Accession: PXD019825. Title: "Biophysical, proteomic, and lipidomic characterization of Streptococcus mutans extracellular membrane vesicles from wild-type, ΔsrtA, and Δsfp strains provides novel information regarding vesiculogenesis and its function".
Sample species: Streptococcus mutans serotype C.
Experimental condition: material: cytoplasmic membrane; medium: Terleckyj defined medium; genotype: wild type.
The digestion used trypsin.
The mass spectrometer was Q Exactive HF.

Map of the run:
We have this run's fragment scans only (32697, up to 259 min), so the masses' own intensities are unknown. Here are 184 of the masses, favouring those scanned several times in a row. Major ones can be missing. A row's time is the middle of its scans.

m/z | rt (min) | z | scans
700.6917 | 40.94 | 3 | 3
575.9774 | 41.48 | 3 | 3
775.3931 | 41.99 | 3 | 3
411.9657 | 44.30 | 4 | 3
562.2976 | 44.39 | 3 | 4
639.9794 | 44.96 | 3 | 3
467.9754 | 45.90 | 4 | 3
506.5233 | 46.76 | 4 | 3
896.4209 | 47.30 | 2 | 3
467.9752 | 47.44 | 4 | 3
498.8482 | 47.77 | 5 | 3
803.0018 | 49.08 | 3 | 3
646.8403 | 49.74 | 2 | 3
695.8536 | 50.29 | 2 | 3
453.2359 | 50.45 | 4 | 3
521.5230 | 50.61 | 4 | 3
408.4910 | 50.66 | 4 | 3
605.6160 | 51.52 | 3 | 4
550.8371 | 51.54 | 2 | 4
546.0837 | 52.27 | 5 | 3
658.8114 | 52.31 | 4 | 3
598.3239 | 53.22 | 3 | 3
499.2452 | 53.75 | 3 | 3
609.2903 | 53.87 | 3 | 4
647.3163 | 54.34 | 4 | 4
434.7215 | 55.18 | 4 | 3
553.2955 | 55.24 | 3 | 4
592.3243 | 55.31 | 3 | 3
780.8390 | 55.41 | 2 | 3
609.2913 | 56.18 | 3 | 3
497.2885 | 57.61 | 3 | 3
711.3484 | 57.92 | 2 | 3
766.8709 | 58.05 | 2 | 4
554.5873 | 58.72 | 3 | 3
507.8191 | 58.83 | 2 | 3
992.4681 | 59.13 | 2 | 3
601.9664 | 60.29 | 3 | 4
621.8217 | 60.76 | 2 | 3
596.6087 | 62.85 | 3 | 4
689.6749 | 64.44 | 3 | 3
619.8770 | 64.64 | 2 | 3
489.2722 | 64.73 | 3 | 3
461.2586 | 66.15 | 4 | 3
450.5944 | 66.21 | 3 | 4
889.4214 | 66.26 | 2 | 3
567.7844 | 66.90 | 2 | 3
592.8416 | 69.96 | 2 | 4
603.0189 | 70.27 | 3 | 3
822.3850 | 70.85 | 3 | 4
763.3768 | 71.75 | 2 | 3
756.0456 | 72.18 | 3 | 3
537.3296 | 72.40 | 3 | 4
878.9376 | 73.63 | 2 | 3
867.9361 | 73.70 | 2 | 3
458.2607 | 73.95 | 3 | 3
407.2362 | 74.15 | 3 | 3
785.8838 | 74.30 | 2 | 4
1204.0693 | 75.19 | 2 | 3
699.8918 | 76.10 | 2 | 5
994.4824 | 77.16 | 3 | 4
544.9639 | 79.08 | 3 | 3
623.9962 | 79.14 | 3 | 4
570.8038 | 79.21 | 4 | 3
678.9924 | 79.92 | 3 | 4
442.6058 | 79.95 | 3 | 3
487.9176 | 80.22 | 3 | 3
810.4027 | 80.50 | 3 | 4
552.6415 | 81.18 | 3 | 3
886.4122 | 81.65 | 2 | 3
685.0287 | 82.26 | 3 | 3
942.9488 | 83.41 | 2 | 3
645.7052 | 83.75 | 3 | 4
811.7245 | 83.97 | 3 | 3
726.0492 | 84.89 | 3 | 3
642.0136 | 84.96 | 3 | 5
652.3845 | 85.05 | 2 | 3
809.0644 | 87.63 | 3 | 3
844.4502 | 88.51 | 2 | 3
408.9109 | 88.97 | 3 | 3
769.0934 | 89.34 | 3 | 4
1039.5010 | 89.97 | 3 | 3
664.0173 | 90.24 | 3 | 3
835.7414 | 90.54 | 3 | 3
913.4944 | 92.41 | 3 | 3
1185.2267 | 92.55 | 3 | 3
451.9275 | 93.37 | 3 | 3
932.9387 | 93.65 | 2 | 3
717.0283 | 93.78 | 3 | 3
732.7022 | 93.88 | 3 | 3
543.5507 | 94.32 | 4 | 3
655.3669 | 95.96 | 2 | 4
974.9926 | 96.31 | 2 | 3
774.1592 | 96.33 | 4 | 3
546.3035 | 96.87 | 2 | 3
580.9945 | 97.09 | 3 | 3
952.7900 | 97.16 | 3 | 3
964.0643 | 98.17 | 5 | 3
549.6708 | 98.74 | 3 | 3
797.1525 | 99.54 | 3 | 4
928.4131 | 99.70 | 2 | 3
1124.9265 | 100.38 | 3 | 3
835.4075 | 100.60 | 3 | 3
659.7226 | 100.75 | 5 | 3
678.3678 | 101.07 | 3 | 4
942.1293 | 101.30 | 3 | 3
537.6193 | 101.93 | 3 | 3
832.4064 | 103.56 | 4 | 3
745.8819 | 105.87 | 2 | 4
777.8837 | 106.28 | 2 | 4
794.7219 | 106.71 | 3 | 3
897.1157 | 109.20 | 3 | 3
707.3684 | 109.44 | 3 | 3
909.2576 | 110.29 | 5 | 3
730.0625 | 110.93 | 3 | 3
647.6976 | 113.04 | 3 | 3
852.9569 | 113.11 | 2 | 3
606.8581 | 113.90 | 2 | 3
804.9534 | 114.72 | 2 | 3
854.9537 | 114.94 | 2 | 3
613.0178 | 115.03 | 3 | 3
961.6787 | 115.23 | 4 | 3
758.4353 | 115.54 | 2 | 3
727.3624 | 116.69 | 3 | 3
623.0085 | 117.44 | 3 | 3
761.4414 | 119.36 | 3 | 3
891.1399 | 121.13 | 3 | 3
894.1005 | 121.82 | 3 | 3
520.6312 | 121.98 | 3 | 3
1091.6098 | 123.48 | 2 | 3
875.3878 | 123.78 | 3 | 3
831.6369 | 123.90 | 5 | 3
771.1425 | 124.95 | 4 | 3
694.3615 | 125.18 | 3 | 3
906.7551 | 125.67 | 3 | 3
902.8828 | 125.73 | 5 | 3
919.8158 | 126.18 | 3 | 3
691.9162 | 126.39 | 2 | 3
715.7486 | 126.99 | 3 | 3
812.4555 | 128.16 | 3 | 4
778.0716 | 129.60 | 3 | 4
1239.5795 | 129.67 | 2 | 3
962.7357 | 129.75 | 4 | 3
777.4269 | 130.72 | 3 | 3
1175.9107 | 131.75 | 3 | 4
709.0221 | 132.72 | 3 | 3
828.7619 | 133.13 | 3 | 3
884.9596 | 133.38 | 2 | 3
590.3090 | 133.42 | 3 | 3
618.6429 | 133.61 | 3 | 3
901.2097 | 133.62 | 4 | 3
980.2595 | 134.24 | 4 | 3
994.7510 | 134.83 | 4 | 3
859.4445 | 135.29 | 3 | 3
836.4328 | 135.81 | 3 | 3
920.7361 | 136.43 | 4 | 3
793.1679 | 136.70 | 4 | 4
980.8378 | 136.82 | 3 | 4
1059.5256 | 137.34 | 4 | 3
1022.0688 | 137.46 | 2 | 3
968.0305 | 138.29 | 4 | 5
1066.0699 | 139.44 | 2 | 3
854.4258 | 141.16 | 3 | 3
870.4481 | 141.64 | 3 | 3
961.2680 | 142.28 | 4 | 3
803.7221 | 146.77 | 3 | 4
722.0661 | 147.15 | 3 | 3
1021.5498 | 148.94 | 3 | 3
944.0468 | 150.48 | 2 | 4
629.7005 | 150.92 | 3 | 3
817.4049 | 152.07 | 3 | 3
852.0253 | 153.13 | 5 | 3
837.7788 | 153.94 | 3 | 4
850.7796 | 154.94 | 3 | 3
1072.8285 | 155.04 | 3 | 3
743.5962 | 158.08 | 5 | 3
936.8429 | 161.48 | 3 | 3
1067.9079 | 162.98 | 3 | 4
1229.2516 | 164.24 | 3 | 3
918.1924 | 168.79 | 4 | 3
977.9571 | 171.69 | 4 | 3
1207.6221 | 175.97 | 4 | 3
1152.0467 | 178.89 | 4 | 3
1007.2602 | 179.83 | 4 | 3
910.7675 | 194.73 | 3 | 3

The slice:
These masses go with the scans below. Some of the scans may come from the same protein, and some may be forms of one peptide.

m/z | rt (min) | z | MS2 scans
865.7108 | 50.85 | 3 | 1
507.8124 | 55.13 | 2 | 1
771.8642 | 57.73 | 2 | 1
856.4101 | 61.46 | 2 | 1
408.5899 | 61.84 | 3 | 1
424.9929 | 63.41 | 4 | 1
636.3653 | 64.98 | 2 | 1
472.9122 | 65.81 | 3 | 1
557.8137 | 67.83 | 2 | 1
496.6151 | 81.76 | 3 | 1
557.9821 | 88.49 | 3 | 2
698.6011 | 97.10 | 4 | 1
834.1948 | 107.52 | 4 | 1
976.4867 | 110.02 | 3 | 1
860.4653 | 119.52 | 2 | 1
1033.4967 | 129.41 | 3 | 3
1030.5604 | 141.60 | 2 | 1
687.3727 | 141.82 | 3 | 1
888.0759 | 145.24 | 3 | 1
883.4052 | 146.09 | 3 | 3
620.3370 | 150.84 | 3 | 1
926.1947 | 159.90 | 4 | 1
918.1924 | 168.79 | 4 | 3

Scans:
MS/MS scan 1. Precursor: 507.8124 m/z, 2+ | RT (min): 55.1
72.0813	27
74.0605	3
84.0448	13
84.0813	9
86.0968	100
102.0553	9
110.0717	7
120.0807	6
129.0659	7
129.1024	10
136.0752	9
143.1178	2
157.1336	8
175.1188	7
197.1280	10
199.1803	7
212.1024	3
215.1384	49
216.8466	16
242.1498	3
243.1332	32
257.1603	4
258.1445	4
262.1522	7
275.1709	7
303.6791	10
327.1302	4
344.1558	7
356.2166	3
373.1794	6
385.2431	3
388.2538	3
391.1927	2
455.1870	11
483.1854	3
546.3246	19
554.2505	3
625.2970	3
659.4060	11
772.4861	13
Fragment assignments: 275.1709 [y2 +QK]; 388.2538 [y3 +I]; 546.3246 [y5 +GT]; 659.4060 [y6 +I]; 772.4861 [y7 +L]; 243.1332 [b2 +LE]; 356.2166 [b3 +L]; 129.1024 [y1-H2O]; 257.1603 [y2-H2O]; 258.1445 [y2-NH3]; 215.1384 [a2]; 242.1498 [internal-IQ]; 385.2431 [internal-LIGT]; 74.0605 [imm. T]; 84.0448 [imm. E-H2O]; 84.0813 [imm. K-NH3]; 86.0968 [imm. L/I]; 102.0553 [imm. E]
Peptide: LELIGTIQK (confidence 99%)
Source protein: Energy-coupling factor transporter ATP-binding protein EcfA1 (ecfA1, Q8DRR9)

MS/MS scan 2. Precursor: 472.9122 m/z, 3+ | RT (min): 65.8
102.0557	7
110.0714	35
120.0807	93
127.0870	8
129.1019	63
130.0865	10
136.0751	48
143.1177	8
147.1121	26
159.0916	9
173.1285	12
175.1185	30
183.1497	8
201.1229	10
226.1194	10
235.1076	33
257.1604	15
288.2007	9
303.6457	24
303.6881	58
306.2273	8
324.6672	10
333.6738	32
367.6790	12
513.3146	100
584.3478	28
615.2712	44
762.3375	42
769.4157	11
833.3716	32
Fragment assignments: 175.1185 [y1 +R]; 288.2007 [y2 +L]; 513.3146 [y4 +PQ]; 257.1604 [y4²⁺]; 584.3478 [y5 +A]; 615.2712 [b5]; 762.3375 [b6 +F]; 833.3716 [b7 +A]; 201.1229 [a2]; 226.1194 [internal-PQ]; 120.0807 [imm. F]
Peptide: DLRDDFAAPQLR (confidence 99%)
Source protein: RNA-binding transcriptional accessory protein (IGS65_004305, A0AAX1K4J3)

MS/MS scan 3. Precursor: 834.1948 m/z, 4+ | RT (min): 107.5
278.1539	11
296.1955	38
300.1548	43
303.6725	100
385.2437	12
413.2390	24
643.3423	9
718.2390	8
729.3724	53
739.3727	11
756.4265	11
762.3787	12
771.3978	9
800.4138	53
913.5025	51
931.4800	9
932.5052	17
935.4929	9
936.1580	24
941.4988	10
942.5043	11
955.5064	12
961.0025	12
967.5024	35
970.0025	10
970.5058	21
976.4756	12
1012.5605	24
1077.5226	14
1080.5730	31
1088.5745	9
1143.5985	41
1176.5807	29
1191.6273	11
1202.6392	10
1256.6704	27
Fragment assignments: none
Peptide: no peptide assigned

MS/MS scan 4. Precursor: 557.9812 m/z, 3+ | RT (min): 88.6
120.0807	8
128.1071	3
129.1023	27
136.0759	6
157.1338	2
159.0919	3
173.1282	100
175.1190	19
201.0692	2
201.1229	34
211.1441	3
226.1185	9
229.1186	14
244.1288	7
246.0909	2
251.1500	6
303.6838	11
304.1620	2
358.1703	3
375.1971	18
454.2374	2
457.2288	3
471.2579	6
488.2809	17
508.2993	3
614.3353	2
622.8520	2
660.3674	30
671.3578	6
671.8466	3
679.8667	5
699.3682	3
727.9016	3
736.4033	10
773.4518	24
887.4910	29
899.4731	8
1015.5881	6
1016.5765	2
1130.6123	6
Fragment assignments: 175.1190 [y1 +R]; 304.1620 [y2 +E]; 375.1971 [y3 +A]; 488.2809 [y4 +L]; 660.3674 [y6 +TA]; 773.4518 [y7 +L]; 887.4910 [y8 +N]; 1015.5881 [y9 +K]; 508.2993 [y9²⁺]; 1130.6123 [y10 +D]; 679.8667 [y12²⁺ +DL]; 736.4033 [y13²⁺ +I]; 201.1229 [b2 +SI]; 899.4731 [b8]; 358.1703 [y3-NH3]; 471.2579 [y4-NH3]; 671.3578 [y12-NH3²⁺]; 727.9016 [y13-NH3²⁺]; 173.1282 [a2]; 229.1186 [internal-ID]; 244.1288 [internal-DK]; 457.2288 [internal-IDLD]
Peptide: SIIDLDKNLTALAER (confidence 99%)
Source protein: RNA-binding transcriptional accessory protein (IGS65_004305, A0AAX1K4J3)

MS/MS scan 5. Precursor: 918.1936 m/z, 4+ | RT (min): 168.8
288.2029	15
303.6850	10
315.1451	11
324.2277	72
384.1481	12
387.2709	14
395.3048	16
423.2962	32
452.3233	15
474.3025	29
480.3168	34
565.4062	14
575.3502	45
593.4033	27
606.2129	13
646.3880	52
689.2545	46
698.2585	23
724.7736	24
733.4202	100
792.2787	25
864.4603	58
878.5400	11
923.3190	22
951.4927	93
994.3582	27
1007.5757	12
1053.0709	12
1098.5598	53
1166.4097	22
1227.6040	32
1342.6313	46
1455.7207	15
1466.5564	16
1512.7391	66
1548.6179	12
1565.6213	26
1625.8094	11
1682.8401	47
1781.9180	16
Fragment assignments: 288.2029 [y2 +LR]; 387.2709 [y3 +V]; 474.3025 [y4 +S]; 575.3502 [y5 +T]; 646.3880 [y6 +A]; 733.4202 [y7 +S]; 864.4603 [y8 +M]; 951.4927 [y9 +S]; 1098.5598 [y10 +F]; 1227.6040 [y11 +E]; 1342.6313 [y12 +D]; 1455.7207 [y13 +L]; 1512.7391 [y14 +G]; 1625.8094 [y15 +I]; 1682.8401 [y16 +G]; 1781.9180 [y17 +V]; 1053.0709 [y20²⁺ +PLL]; 315.1451 [b3 +WAG]; 606.2129 [b5 +MC[+57.0215]]; 792.2787 [b7 +GE]; 923.3190 [b8 +M]; 994.3582 [b9 +A]; 1166.4097 [b11 +GD]; 1466.5564 [b14 +QTA]; 1565.6213 [b15 +V]; 324.2277 [internal-PLL]; 423.2962 [internal-VPLL]; 480.3168 [internal-PLLVG]; 593.4033 [internal-PLLVGI]
Peptide: WAGMC[+57.0215]GEMAGDQTAVPLLVGIGLDEFSMSATSVLR (confidence 99%)
Source protein: Phosphoenolpyruvate-protein phosphotransferase (ptsI, P45595)

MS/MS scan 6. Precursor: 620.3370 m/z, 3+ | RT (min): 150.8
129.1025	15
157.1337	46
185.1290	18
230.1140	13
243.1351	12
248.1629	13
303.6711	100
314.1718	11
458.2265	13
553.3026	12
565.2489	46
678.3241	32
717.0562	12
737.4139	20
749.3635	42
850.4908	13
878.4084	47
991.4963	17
Fragment assignments: 248.1629 [y2 +TK]; 565.2489 [y5 +SDD]; 678.3241 [y6 +L]; 749.3635 [y7 +A]; 878.4084 [y8 +E]; 991.4963 [y9 +I]; 185.1290 [b2 +AL]; 129.1025 [y1-H2O]; 737.4139 [b8-H2O]; 850.4908 [b9-H2O]; 157.1337 [a2]; 230.1140 [internal-TGA]; 243.1351 [internal-IE]; 314.1718 [internal-IEA]
Peptide: ALTGAIDILIEALSDDTK (confidence 90%)
Source protein: RNA-binding transcriptional accessory protein (IGS65_004305, A0AAX1K4J3)

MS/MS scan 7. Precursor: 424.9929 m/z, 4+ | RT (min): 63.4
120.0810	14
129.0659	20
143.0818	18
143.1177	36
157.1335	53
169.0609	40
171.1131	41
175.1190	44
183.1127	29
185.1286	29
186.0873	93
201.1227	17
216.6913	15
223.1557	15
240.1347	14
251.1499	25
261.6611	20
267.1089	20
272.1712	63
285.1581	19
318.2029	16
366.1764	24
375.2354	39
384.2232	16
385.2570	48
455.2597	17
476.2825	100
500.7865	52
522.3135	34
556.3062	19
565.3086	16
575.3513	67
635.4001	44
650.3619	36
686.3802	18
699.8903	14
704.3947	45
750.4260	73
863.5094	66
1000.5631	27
Fragment assignments: 175.1190 [y1 +R]; 272.1712 [y2 +P]; 385.2570 [y3 +L]; 522.3135 [y4 +H]; 261.6611 [y4²⁺]; 635.4001 [y5 +L]; 318.2029 [y5²⁺]; 750.4260 [y6 +D]; 863.5094 [y7 +L]; 1000.5631 [y8 +H]; 500.7865 [y8²⁺]; 565.3086 [y9²⁺ +E]; 650.3619 [y11²⁺ +AV]; 699.8903 [y12²⁺ +V]; 171.1131 [b2 +IG]; 556.3062 [y9-H2O²⁺]; 704.3947 [b13-H2O²⁺]; 143.1177 [a2]; 186.0873 [internal-GQ]; 223.1557 [internal-HL-CO]; 251.1499 [internal-HL]; 267.1089 [internal-EH]; 285.1581 [internal-GQV]; 366.1764 [internal-VEH]
Peptide: IGQVAVEHLDLHLPR (confidence 99%)
Source protein: DnaD domain protein (IGS65_009010, A0AAX1K375)
Probably mixed in: ALAAAGLEVTSIR (3+, m/z 424.58): 185.1286 [b2]; 375.2354 [y3]; 455.2597 [b6]; 476.2825 [y4]; 575.3513 [y5]

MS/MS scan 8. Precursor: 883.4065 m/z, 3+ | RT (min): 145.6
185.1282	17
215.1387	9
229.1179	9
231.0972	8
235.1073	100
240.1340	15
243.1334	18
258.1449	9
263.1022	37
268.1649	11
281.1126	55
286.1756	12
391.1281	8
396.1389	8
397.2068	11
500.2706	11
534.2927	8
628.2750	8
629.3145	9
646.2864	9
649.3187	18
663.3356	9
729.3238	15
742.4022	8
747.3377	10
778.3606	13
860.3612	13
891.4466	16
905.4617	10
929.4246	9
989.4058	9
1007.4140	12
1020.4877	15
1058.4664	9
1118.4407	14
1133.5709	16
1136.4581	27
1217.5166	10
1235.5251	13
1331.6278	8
Fragment assignments: 281.1126 [y2 +FD]; 396.1389 [y3 +D]; 929.4246 [y7]; 1058.4664 [y8 +E]; 185.1282 [b2 +AL]; 286.1756 [b3 +T]; 646.2864 [b6 +EC[+57.0215]A]; 747.3377 [b7 +T]; 1007.4140 [b9 +ME]; 1136.4581 [b10 +E]; 1235.5251 [b11 +V]; 263.1022 [y2-H2O]; 268.1649 [b3-H2O]; 397.2068 [b4-H2O]; 628.2750 [b6-H2O]; 729.3238 [b7-H2O]; 860.3612 [b8-H2O]; 989.4058 [b9-H2O]; 1118.4407 [b10-H2O]; 1217.5166 [b11-H2O]; 215.1387 [internal-LT]; 229.1179 [internal-EV]; 231.0972 [internal-TE]; 240.1340 [internal-EK-H2O]; 243.1334 [internal-LE]; 258.1449 [internal-EK]; 391.1281 [internal-TEC[+57.0215]]; 500.2706 [internal-ELEK]; 534.2927 [internal-KEYI]
Peptide: ALTEC[+57.0215]ATMEEVLELEKEYIDFD (confidence 99%)
Source protein: Phosphoenolpyruvate-protein phosphotransferase (ptsI, P45595)

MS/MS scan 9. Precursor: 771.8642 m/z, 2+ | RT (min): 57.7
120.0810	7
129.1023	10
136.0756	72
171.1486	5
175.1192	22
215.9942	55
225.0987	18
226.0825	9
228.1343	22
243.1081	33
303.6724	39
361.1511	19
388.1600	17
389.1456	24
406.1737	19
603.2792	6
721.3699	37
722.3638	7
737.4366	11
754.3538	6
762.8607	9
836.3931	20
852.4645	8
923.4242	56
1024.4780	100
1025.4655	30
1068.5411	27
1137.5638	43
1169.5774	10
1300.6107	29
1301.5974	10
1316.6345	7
Fragment assignments: 175.1192 [y1 +R]; 721.3699 [y6]; 836.3931 [y7 +D]; 1024.4780 [y9 +TS]; 1137.5638 [y10 +L]; 1300.6107 [y11 +Y]; 243.1081 [b2 +QN]; 406.1737 [b3 +Y]; 923.4242 [b8]; 225.0987 [b2-H2O]; 226.0825 [b2-NH3]; 388.1600 [b3-H2O]; 389.1456 [b3-NH3]; 603.2792 [b5-NH3]; 762.8607 [p-H2O²⁺]; 136.0756 [imm. Y]
Peptide: QNYLTSDTNSLMR (confidence 99%)
Source protein: DnaD domain protein (IGS65_009010, A0AAX1K375)

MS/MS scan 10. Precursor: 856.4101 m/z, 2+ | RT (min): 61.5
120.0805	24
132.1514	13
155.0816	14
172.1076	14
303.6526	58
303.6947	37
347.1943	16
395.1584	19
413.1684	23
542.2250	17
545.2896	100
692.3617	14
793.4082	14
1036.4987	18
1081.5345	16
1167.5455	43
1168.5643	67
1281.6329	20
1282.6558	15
Fragment assignments: 347.1943 [y3 +AEK]; 545.2896 [y5 +PT]; 692.3617 [y6 +F]; 793.4082 [y7 +T]; 1036.4987 [y9 +NE]; 1282.6558 [y11 +FV]; 1167.5455 [b10]; 413.1684 [b4-NH3]; 172.1076 [a2]; 120.0805 [imm. F]
Peptide: QAETFVNETFPTAEK (confidence 90%)
Source protein: RNA-binding transcriptional accessory protein (IGS65_004305, A0AAX1K4J3)

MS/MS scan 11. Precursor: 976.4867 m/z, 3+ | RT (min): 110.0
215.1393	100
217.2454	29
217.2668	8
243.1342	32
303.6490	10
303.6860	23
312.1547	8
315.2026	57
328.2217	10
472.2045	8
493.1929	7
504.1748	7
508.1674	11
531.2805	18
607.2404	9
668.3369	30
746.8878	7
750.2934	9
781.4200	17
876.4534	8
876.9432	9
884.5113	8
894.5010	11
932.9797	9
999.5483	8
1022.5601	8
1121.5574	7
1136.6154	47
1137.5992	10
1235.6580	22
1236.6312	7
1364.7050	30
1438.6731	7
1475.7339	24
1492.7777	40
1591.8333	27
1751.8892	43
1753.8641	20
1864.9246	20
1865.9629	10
Fragment assignments: 315.2026 [y3 +PAK]; 531.2805 [y5 +SE]; 668.3369 [y6 +H]; 781.4200 [y7 +L]; 894.5010 [y8 +L]; 1022.5601 [y9 +Q]; 1136.6154 [y10 +N]; 1235.6580 [y11 +V]; 1364.7050 [y12 +E]; 1492.7777 [y13 +Q]; 746.8878 [y13²⁺]; 1591.8333 [y14 +V]; 1751.8892 [y15 +C[+57.0215]]; 876.4534 [y15²⁺]; 1864.9246 [y16 +I]; 932.9797 [y16²⁺]; 1121.5574 [y19²⁺ +YDV]; 215.1393 [b2 +TI]; 328.2217 [b3 +L]; 1475.7339 [y13-NH3]; 243.1342 [internal-LE]; 472.2045 [internal-LEND]; 493.1929 [internal-DYDV]; 508.1674 [internal-NDYD]
Peptide: TILENDYDVIC[+57.0215]VQEVNQLLHSEPAK (confidence 99%)
Source protein: Endonuclease/exonuclease/phosphatase family protein (IGS65_007025, A0AAX1K1B4)

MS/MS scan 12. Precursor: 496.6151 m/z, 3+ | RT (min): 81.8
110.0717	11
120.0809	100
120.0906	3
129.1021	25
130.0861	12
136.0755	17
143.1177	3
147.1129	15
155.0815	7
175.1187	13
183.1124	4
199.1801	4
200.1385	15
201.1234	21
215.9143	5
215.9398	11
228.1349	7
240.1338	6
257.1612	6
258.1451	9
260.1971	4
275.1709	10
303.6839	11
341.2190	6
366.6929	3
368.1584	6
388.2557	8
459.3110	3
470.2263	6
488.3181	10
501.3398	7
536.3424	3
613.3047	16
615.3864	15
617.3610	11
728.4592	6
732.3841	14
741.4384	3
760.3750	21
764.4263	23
Fragment assignments: 147.1129 [y1 +K]; 275.1709 [y2 +Q]; 388.2557 [y3 +L]; 501.3398 [y4 +L]; 615.3864 [y5 +N]; 728.4592 [y6 +L]; 228.1349 [b2 +NI]; 613.3047 [b5 +RDN]; 760.3750 [b6 +F]; 129.1021 [y1-H2O]; 130.0861 [y1-NH3]; 257.1612 [y2-H2O]; 258.1451 [y2-NH3]; 200.1385 [a2]; 732.3841 [a6]; 341.2190 [internal-LNL]; 120.0809 [imm. F]
Peptide: NIRDNFLNLLQK (confidence 99%)
Source protein: DNA replication and repair protein RecF (recF, Q8DRR3)

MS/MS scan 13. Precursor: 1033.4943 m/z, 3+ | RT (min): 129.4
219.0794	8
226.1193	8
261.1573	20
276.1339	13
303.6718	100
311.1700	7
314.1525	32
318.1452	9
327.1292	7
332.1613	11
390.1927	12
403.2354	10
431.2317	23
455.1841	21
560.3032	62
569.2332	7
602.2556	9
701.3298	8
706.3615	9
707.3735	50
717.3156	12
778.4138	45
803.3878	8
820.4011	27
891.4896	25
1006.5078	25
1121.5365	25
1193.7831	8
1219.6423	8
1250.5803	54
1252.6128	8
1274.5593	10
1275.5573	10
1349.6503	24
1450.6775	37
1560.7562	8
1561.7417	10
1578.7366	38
Fragment assignments: 261.1573 [y2 +NK]; 390.1927 [y3 +E]; 560.3032 [y5 +GL]; 707.3735 [y6 +F]; 778.4138 [y7 +A]; 891.4896 [y8 +I]; 1006.5078 [y9 +D]; 1121.5365 [y10 +D]; 1250.5803 [y11 +E]; 1349.6503 [y12 +V]; 1450.6775 [y13 +T]; 1578.7366 [y15 +GA]; 332.1613 [b3 +ISM]; 431.2317 [b4 +V]; 706.3615 [b6 +FQ]; 820.4011 [b7 +N]; 1274.5593 [b11]; 1560.7562 [y15-H2O]; 1561.7417 [y15-NH3]; 314.1525 [b3-H2O]; 803.3878 [b7-NH3]; 403.2354 [a4]; 219.0794 [internal-SM]; 276.1339 [internal-FQ]; 318.1452 [internal-SMV]; 327.1292 [internal-NPD]; 455.1841 [internal-QNPD]; 602.2556 [internal-PDNQF]; 1275.5573 [b11 isotope]
Peptide: ISMVFQNPDNQFVGATVEDDIAFGLENK (confidence 99%)
Source protein: Energy-coupling factor transporter ATP-binding protein EcfA1 (ecfA1, Q8DRR9)

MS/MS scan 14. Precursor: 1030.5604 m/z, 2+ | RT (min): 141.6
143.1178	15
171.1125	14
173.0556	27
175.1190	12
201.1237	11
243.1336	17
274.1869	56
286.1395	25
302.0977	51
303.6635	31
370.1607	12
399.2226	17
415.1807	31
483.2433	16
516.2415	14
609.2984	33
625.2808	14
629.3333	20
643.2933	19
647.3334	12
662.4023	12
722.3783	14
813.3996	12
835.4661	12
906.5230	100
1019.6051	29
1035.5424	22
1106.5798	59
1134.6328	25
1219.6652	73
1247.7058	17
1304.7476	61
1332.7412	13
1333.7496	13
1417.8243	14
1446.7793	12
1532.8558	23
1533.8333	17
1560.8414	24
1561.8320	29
Fragment assignments: 662.4023 [y6]; 906.5230 [y8 +PF]; 1019.6051 [y9 +I]; 1134.6328 [y10 +D]; 1247.7058 [y11 +L]; 1304.7476 [y12 +G]; 1417.8243 [y13 +L]; 1532.8558 [y14 +D]; 173.0556 [b2 +GD]; 302.0977 [b3 +E]; 415.1807 [b4 +L]; 643.2933 [b6 +LD]; 813.3996 [b8 +LG]; 625.2808 [b6-H2O]; 143.1178 [internal-LG-CO]; 171.1125 [internal-LG]; 243.1336 [internal-EL]; 286.1395 [internal-DLG]; 399.2226 [internal-LDLG]; 647.3334 [internal-PFTSTI]
Peptide: GDELLDLGLDIPFTSTIIK (confidence 99%)
Source protein: Energy-coupling factor transporter ATP-binding protein EcfA1 (ecfA1, Q8DRR9)

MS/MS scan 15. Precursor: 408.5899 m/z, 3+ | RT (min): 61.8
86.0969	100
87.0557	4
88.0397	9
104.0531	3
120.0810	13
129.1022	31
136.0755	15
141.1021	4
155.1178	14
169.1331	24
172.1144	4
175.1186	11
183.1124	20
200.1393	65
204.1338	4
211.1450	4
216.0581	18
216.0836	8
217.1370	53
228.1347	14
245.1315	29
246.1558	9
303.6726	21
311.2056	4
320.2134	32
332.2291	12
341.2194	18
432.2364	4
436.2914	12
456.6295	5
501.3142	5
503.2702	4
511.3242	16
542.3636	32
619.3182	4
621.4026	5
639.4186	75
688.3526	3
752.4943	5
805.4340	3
Fragment assignments: 204.1338 [y2 +GK]; 332.2291 [y3 +K]; 542.3636 [y5 +PL]; 639.4186 [y6 +P]; 320.2134 [y6²⁺]; 752.4943 [y7 +I]; 228.1347 [b2 +NL]; 341.2194 [b3 +L]; 129.1022 [y1-H2O]; 87.0557 [a1]; 200.1393 [a2]; 211.1450 [internal-IP]; 217.1370 [internal-LM-CO]; 245.1315 [internal-LM]; 436.2914 [internal-PPLK]; 86.0969 [imm. L/I]; 104.0531 [imm. M]
Peptide: NLLMIPPLKGK (confidence 99%)
Source protein: RNA-binding transcriptional accessory protein (IGS65_004305, A0AAX1K4J3)

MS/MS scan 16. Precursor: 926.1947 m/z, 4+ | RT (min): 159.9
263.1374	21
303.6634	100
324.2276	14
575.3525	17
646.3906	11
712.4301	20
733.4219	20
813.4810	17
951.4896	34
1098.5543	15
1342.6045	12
Relative to scan 5, the neutral mass is about 32.00 Da heavier. The peaks in common include that scan's y5, y6, y7, y9, y10 and y12.
Fragment assignments: 575.3525 [y5]; 646.3906 [y6 +A]; 733.4219 [y7 +S]; 951.4896 [y9 +SM]; 1098.5543 [y10 +F]; 1342.6045 [y12 +DE]; 324.2276 [internal-PLL]
Peptide: WAGM[+15.9949]C[+57.0215]GEM[+15.9949]AGDQTAVPLLVGIGLDEFSMSATSVLR (confidence 60%); alternatively other (confidence 40%)
Source protein: Phosphoenolpyruvate-protein phosphotransferase (ptsI, P45595), if the peptide is right

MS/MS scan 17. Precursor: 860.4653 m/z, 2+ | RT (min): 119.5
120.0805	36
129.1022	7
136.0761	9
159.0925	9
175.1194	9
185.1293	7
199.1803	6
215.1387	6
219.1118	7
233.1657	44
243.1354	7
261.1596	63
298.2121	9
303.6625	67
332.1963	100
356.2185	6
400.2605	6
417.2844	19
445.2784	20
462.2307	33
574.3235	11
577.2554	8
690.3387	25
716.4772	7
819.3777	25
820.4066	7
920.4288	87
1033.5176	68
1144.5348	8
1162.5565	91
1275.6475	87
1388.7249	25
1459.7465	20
Fragment assignments: 175.1194 [y1 +R]; 462.2307 [y4 +ESA]; 577.2554 [y5 +D]; 690.3387 [y6 +L]; 819.3777 [y7 +E]; 920.4288 [y8 +T]; 1033.5176 [y9 +I]; 1162.5565 [y10 +E]; 1275.6475 [y11 +L]; 1388.7249 [y12 +L]; 1459.7465 [y13 +A]; 261.1596 [b2 +LF]; 332.1963 [b3 +A]; 445.2784 [b4 +L]; 1144.5348 [y10-H2O]; 233.1657 [a2]; 417.2844 [a4]; 185.1293 [internal-AL]; 215.1387 [internal-IT]; 219.1118 [internal-FA]; 243.1354 [internal-LE]; 298.2121 [internal-ALL]; 356.2185 [internal-LLE]; 120.0805 [imm. F]
Peptide: LFALLEITELDESAR (confidence 99%)
Source protein: RNA-binding transcriptional accessory protein (IGS65_004305, A0AAX1K4J3)

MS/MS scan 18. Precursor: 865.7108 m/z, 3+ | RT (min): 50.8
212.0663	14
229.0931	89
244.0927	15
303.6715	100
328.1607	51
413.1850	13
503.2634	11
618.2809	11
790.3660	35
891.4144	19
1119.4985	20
Fragment assignments: 618.2809 [y5]; 790.3660 [y7 +TA]; 891.4144 [y8 +T]; 1119.4985 [y10 +NN]; 229.0931 [b2 +NN]; 328.1607 [b3 +V]; 212.0663 [b2-NH3]; 244.0927 [internal-QD]
Peptide: NNVPEWSNQDYQNNTTADEQAR selected as M+1 (confidence 85%); alternatively other (confidence 15%)
Source protein: DnaD domain protein (IGS65_009010, A0AAX1K375)

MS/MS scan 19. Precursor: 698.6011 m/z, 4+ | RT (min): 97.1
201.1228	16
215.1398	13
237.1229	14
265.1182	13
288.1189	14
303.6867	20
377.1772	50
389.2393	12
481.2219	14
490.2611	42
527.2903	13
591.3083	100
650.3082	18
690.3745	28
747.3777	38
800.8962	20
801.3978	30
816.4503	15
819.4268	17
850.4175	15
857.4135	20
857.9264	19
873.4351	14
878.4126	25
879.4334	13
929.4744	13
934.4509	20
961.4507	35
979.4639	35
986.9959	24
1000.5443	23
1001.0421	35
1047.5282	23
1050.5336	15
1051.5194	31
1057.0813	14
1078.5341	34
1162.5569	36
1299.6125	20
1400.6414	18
Fragment assignments: 377.1772 [y3 +SDR]; 490.2611 [y4 +L]; 591.3083 [y5 +T]; 690.3745 [y6 +V]; 819.4268 [y7 +E]; 934.4509 [y8 +D]; 1047.5282 [y9 +L]; 1162.5569 [y10 +D]; 1299.6125 [y11 +H]; 650.3082 [y11²⁺]; 1400.6414 [y12 +T]; 800.8962 [y14²⁺ +SI]; 527.2903 [b4]; 747.3777 [b6 +YG]; 878.4126 [b7 +M]; 979.4639 [b8 +T]; 1078.5341 [b9 +V]; 929.4744 [b16²⁺]; 986.9959 [b17²⁺ +D]; 1051.5194 [b18²⁺ +E]; 237.1229 [y4-NH3²⁺]; 801.3978 [y7-H2O]; 961.4507 [b8-H2O]; 850.4175 [a7]; 1050.5336 [a9]; 201.1228 [internal-TV]; 215.1398 [internal-IT]
Peptide: IREQYGMTVISITHDLDEVTLSDR (confidence 99%)
Source protein: Energy-coupling factor transporter ATP-binding protein EcfA1 (ecfA1, Q8DRR9)

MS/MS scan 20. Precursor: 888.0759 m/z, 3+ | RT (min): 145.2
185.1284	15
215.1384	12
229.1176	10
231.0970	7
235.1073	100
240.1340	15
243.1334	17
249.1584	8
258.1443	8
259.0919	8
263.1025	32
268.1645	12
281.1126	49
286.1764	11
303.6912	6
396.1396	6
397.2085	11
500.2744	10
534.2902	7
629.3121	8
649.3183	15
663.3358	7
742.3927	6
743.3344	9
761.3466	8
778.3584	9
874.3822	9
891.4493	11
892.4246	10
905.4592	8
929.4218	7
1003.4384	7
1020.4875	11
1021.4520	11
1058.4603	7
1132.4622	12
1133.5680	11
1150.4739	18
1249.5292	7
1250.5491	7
Fragment assignments: 281.1126 [y2 +FD]; 396.1396 [y3 +D]; 929.4218 [y7]; 1058.4603 [y8 +E]; 185.1284 [b2 +AL]; 286.1764 [b3 +T]; 761.3466 [b7]; 1150.4739 [b10 +MEE]; 1249.5292 [b11 +V]; 263.1025 [y2-H2O]; 268.1645 [b3-H2O]; 397.2085 [b4-H2O]; 743.3344 [b7-H2O]; 874.3822 [b8-H2O]; 1132.4622 [b10-H2O]; 215.1384 [internal-LT]; 229.1176 [internal-EV]; 231.0970 [internal-TE]; 240.1340 [internal-EK-H2O]; 243.1334 [internal-LE]; 258.1443 [internal-EK]; 259.0919 [internal-EE]; 500.2744 [internal-ELEK]; 534.2902 [internal-KEYI]
Peptide: ALTEC[+71.0371]ATMEEVLELEKEYIDFD (confidence 40%); alternatively other (confidence 60%)
Source protein: Phosphoenolpyruvate-protein phosphotransferase (ptsI, P45595), if the peptide is right

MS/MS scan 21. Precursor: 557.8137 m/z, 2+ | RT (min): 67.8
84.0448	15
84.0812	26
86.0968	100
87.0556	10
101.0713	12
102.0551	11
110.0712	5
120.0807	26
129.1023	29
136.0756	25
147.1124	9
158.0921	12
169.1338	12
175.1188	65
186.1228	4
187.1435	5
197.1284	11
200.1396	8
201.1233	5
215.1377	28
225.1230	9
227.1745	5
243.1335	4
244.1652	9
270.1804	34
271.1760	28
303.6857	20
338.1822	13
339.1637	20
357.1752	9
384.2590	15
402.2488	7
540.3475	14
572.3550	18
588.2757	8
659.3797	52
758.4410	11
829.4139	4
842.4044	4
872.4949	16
Fragment assignments: 175.1188 [y1 +R]; 402.2488 [y3 +LN]; 572.3550 [y5 +GL]; 659.3797 [y6 +S]; 758.4410 [y7 +V]; 872.4949 [y8 +N]; 243.1335 [b2 +EL]; 357.1752 [b3 +N]; 158.0921 [y1-NH3]; 225.1230 [b2-H2O]; 339.1637 [b3-H2O]; 102.0551 [a1]; 215.1377 [a2]; 227.1745 [internal-LL]; 84.0448 [imm. E-H2O]; 86.0968 [imm. L/I]; 87.0556 [imm. N]
Peptide: ELNVSGLLNR (confidence 99%)
Source protein: DNA replication and repair protein RecF (recF, Q8DRR3)

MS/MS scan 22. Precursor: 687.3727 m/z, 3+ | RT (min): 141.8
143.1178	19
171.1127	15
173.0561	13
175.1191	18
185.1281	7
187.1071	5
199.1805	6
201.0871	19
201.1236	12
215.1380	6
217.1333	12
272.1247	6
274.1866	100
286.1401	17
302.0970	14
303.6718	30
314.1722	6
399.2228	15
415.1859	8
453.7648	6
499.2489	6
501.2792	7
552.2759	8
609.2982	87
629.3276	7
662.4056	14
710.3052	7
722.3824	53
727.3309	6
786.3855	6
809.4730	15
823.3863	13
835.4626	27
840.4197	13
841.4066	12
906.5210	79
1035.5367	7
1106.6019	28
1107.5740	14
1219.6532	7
Same neutral mass as scan 14, in a different charge state and at about the same time. Shared peaks include that scan's b2, b3, b4, y6 and y8.
Fragment assignments: 662.4056 [y6]; 809.4730 [y7 +F]; 906.5210 [y8 +P]; 453.7648 [y8²⁺]; 173.0561 [b2 +GD]; 302.0970 [b3 +E]; 415.1859 [b4 +L]
Peptide: GDELLDLGLDIPFTSTIIK (confidence 90%)
Source protein: Energy-coupling factor transporter ATP-binding protein EcfA1 (ecfA1, Q8DRR9)
Probably mixed in: AVDNVNNIIAEALIGYDVR (3+, m/z 687.03): 171.1127 [b2]; 175.1191 [y1]; 274.1866 [y2]; 286.1401 [b3]; 499.2489 [b5]; 552.2759 [y4]; 609.2982 [y5]; 722.3824 [y6]; 727.3309 [b7]; 835.4626 [y7]; 840.4197 [b8]; 1035.5367 [y9]

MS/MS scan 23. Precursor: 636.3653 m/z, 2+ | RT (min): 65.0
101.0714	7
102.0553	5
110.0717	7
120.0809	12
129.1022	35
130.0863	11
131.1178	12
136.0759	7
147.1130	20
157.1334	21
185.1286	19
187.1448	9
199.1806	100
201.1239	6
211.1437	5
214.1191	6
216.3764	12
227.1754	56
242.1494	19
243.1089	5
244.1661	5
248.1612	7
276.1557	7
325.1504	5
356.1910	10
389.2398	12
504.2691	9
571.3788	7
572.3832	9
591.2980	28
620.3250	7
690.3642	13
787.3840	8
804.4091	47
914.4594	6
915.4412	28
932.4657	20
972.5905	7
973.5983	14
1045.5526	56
Fragment assignments: 147.1130 [y1 +K]; 276.1557 [y2 +E]; 389.2398 [y3 +L]; 504.2691 [y4 +D]; 591.2980 [y5 +S]; 690.3642 [y6 +V]; 804.4091 [y7 +N]; 932.4657 [y8 +Q]; 1045.5526 [y9 +L]; 227.1754 [b2 +LI]; 129.1022 [y1-H2O]; 130.0863 [y1-NH3]; 787.3840 [y7-NH3]; 914.4594 [y8-H2O]; 915.4412 [y8-NH3]; 199.1806 [a2]; 214.1191 [internal-NV]; 242.1494 [internal-LQ]; 243.1089 [internal-QN]; 356.1910 [internal-LQN]; 101.0714 [imm. Q]; 102.0553 [imm. E]
Peptide: LILQNVSDLEK (confidence 99%)
Source protein: RNA-binding transcriptional accessory protein (IGS65_004305, A0AAX1K4J3)

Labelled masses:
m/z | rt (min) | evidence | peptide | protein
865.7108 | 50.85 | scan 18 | NNVPEWSNQDYQNNTTADEQAR selected as M+1 | DnaD domain protein (A0AAX1K375)
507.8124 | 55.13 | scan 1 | LELIGTIQK | ecfA1
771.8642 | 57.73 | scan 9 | QNYLTSDTNSLMR | DnaD domain protein (A0AAX1K375)
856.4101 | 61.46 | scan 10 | QAETFVNETFPTAEK | RNA-binding transcriptional accessory protein (A0AAX1K4J3)
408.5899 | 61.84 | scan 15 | NLLMIPPLKGK | RNA-binding transcriptional accessory protein (A0AAX1K4J3)
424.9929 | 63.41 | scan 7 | IGQVAVEHLDLHLPR | DnaD domain protein (A0AAX1K375)
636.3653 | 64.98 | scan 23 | LILQNVSDLEK | RNA-binding transcriptional accessory protein (A0AAX1K4J3)
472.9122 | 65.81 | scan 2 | DLRDDFAAPQLR | RNA-binding transcriptional accessory protein (A0AAX1K4J3)
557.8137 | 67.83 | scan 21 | ELNVSGLLNR | recF
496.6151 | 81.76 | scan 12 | NIRDNFLNLLQK | recF
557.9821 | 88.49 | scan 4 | SIIDLDKNLTALAER | RNA-binding transcriptional accessory protein (A0AAX1K4J3)
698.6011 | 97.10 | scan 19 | IREQYGMTVISITHDLDEVTLSDR | ecfA1
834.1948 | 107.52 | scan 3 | unknown | -
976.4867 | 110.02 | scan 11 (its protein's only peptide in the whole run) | TILENDYDVIC[+57.0215]VQEVNQLLHSEPAK | Endonuclease/exonuclease/phosphatase family protein (A0AAX1K1B4) (rests on one peptide)
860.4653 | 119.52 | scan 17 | LFALLEITELDESAR | RNA-binding transcriptional accessory protein (A0AAX1K4J3)
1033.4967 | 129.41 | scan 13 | ISMVFQNPDNQFVGATVEDDIAFGLENK | ecfA1
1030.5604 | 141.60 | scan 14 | GDELLDLGLDIPFTSTIIK | ecfA1
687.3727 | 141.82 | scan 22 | GDELLDLGLDIPFTSTIIK | ecfA1
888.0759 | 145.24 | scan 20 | ALTEC[+71.0371]ATMEEVLELEKEYIDFD (only a guess) | ptsI, if the peptide is right
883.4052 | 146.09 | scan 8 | ALTEC[+57.0215]ATMEEVLELEKEYIDFD | ptsI
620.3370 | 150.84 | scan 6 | ALTGAIDILIEALSDDTK | RNA-binding transcriptional accessory protein (A0AAX1K4J3)
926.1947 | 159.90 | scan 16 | WAGM[+15.9949]C[+57.0215]GEM[+15.9949]AGDQTAVPLLVGIGLDEFSMSATSVLR (uncertain) | ptsI, if the peptide is right
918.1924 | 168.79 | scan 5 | WAGMC[+57.0215]GEMAGDQTAVPLLVGIGLDEFSMSATSVLR | ptsI

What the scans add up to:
- Scans 1, 13, 14, 19 and 22: 4 peptides of Energy-coupling factor transporter ATP-binding protein EcfA1 (ecfA1, Q8DRR9). These scans cover residues 84-111, 178-210 and 232-250 of its 280 residues.
- Scans 2, 4, 6, 10, 15, 17 and 23: 7 peptides of RNA-binding transcriptional accessory protein (IGS65_004305, A0AAX1K4J3). These scans cover residues 52-66, 126-169, 297-307, 561-575 and 610-621 of its 708 residues.
- Scans 5 and 8: 2 peptides of Phosphoenolpyruvate-protein phosphotransferase (ptsI, P45595). These scans cover residues 502-536 and 556-577 of its 577 residues. Scans 16 and 20 may belong here too.
- Scans 7, 9 and 18: 3 peptides of DnaD domain protein (IGS65_009010, A0AAX1K375). These scans cover residues 12-24, 117-131 and 351-372 of its 389 residues.
- Scans 12 and 21: 2 peptides of DNA replication and repair protein RecF (recF, Q8DRR3). These scans cover residues 67-76 and 233-244 of its 363 residues.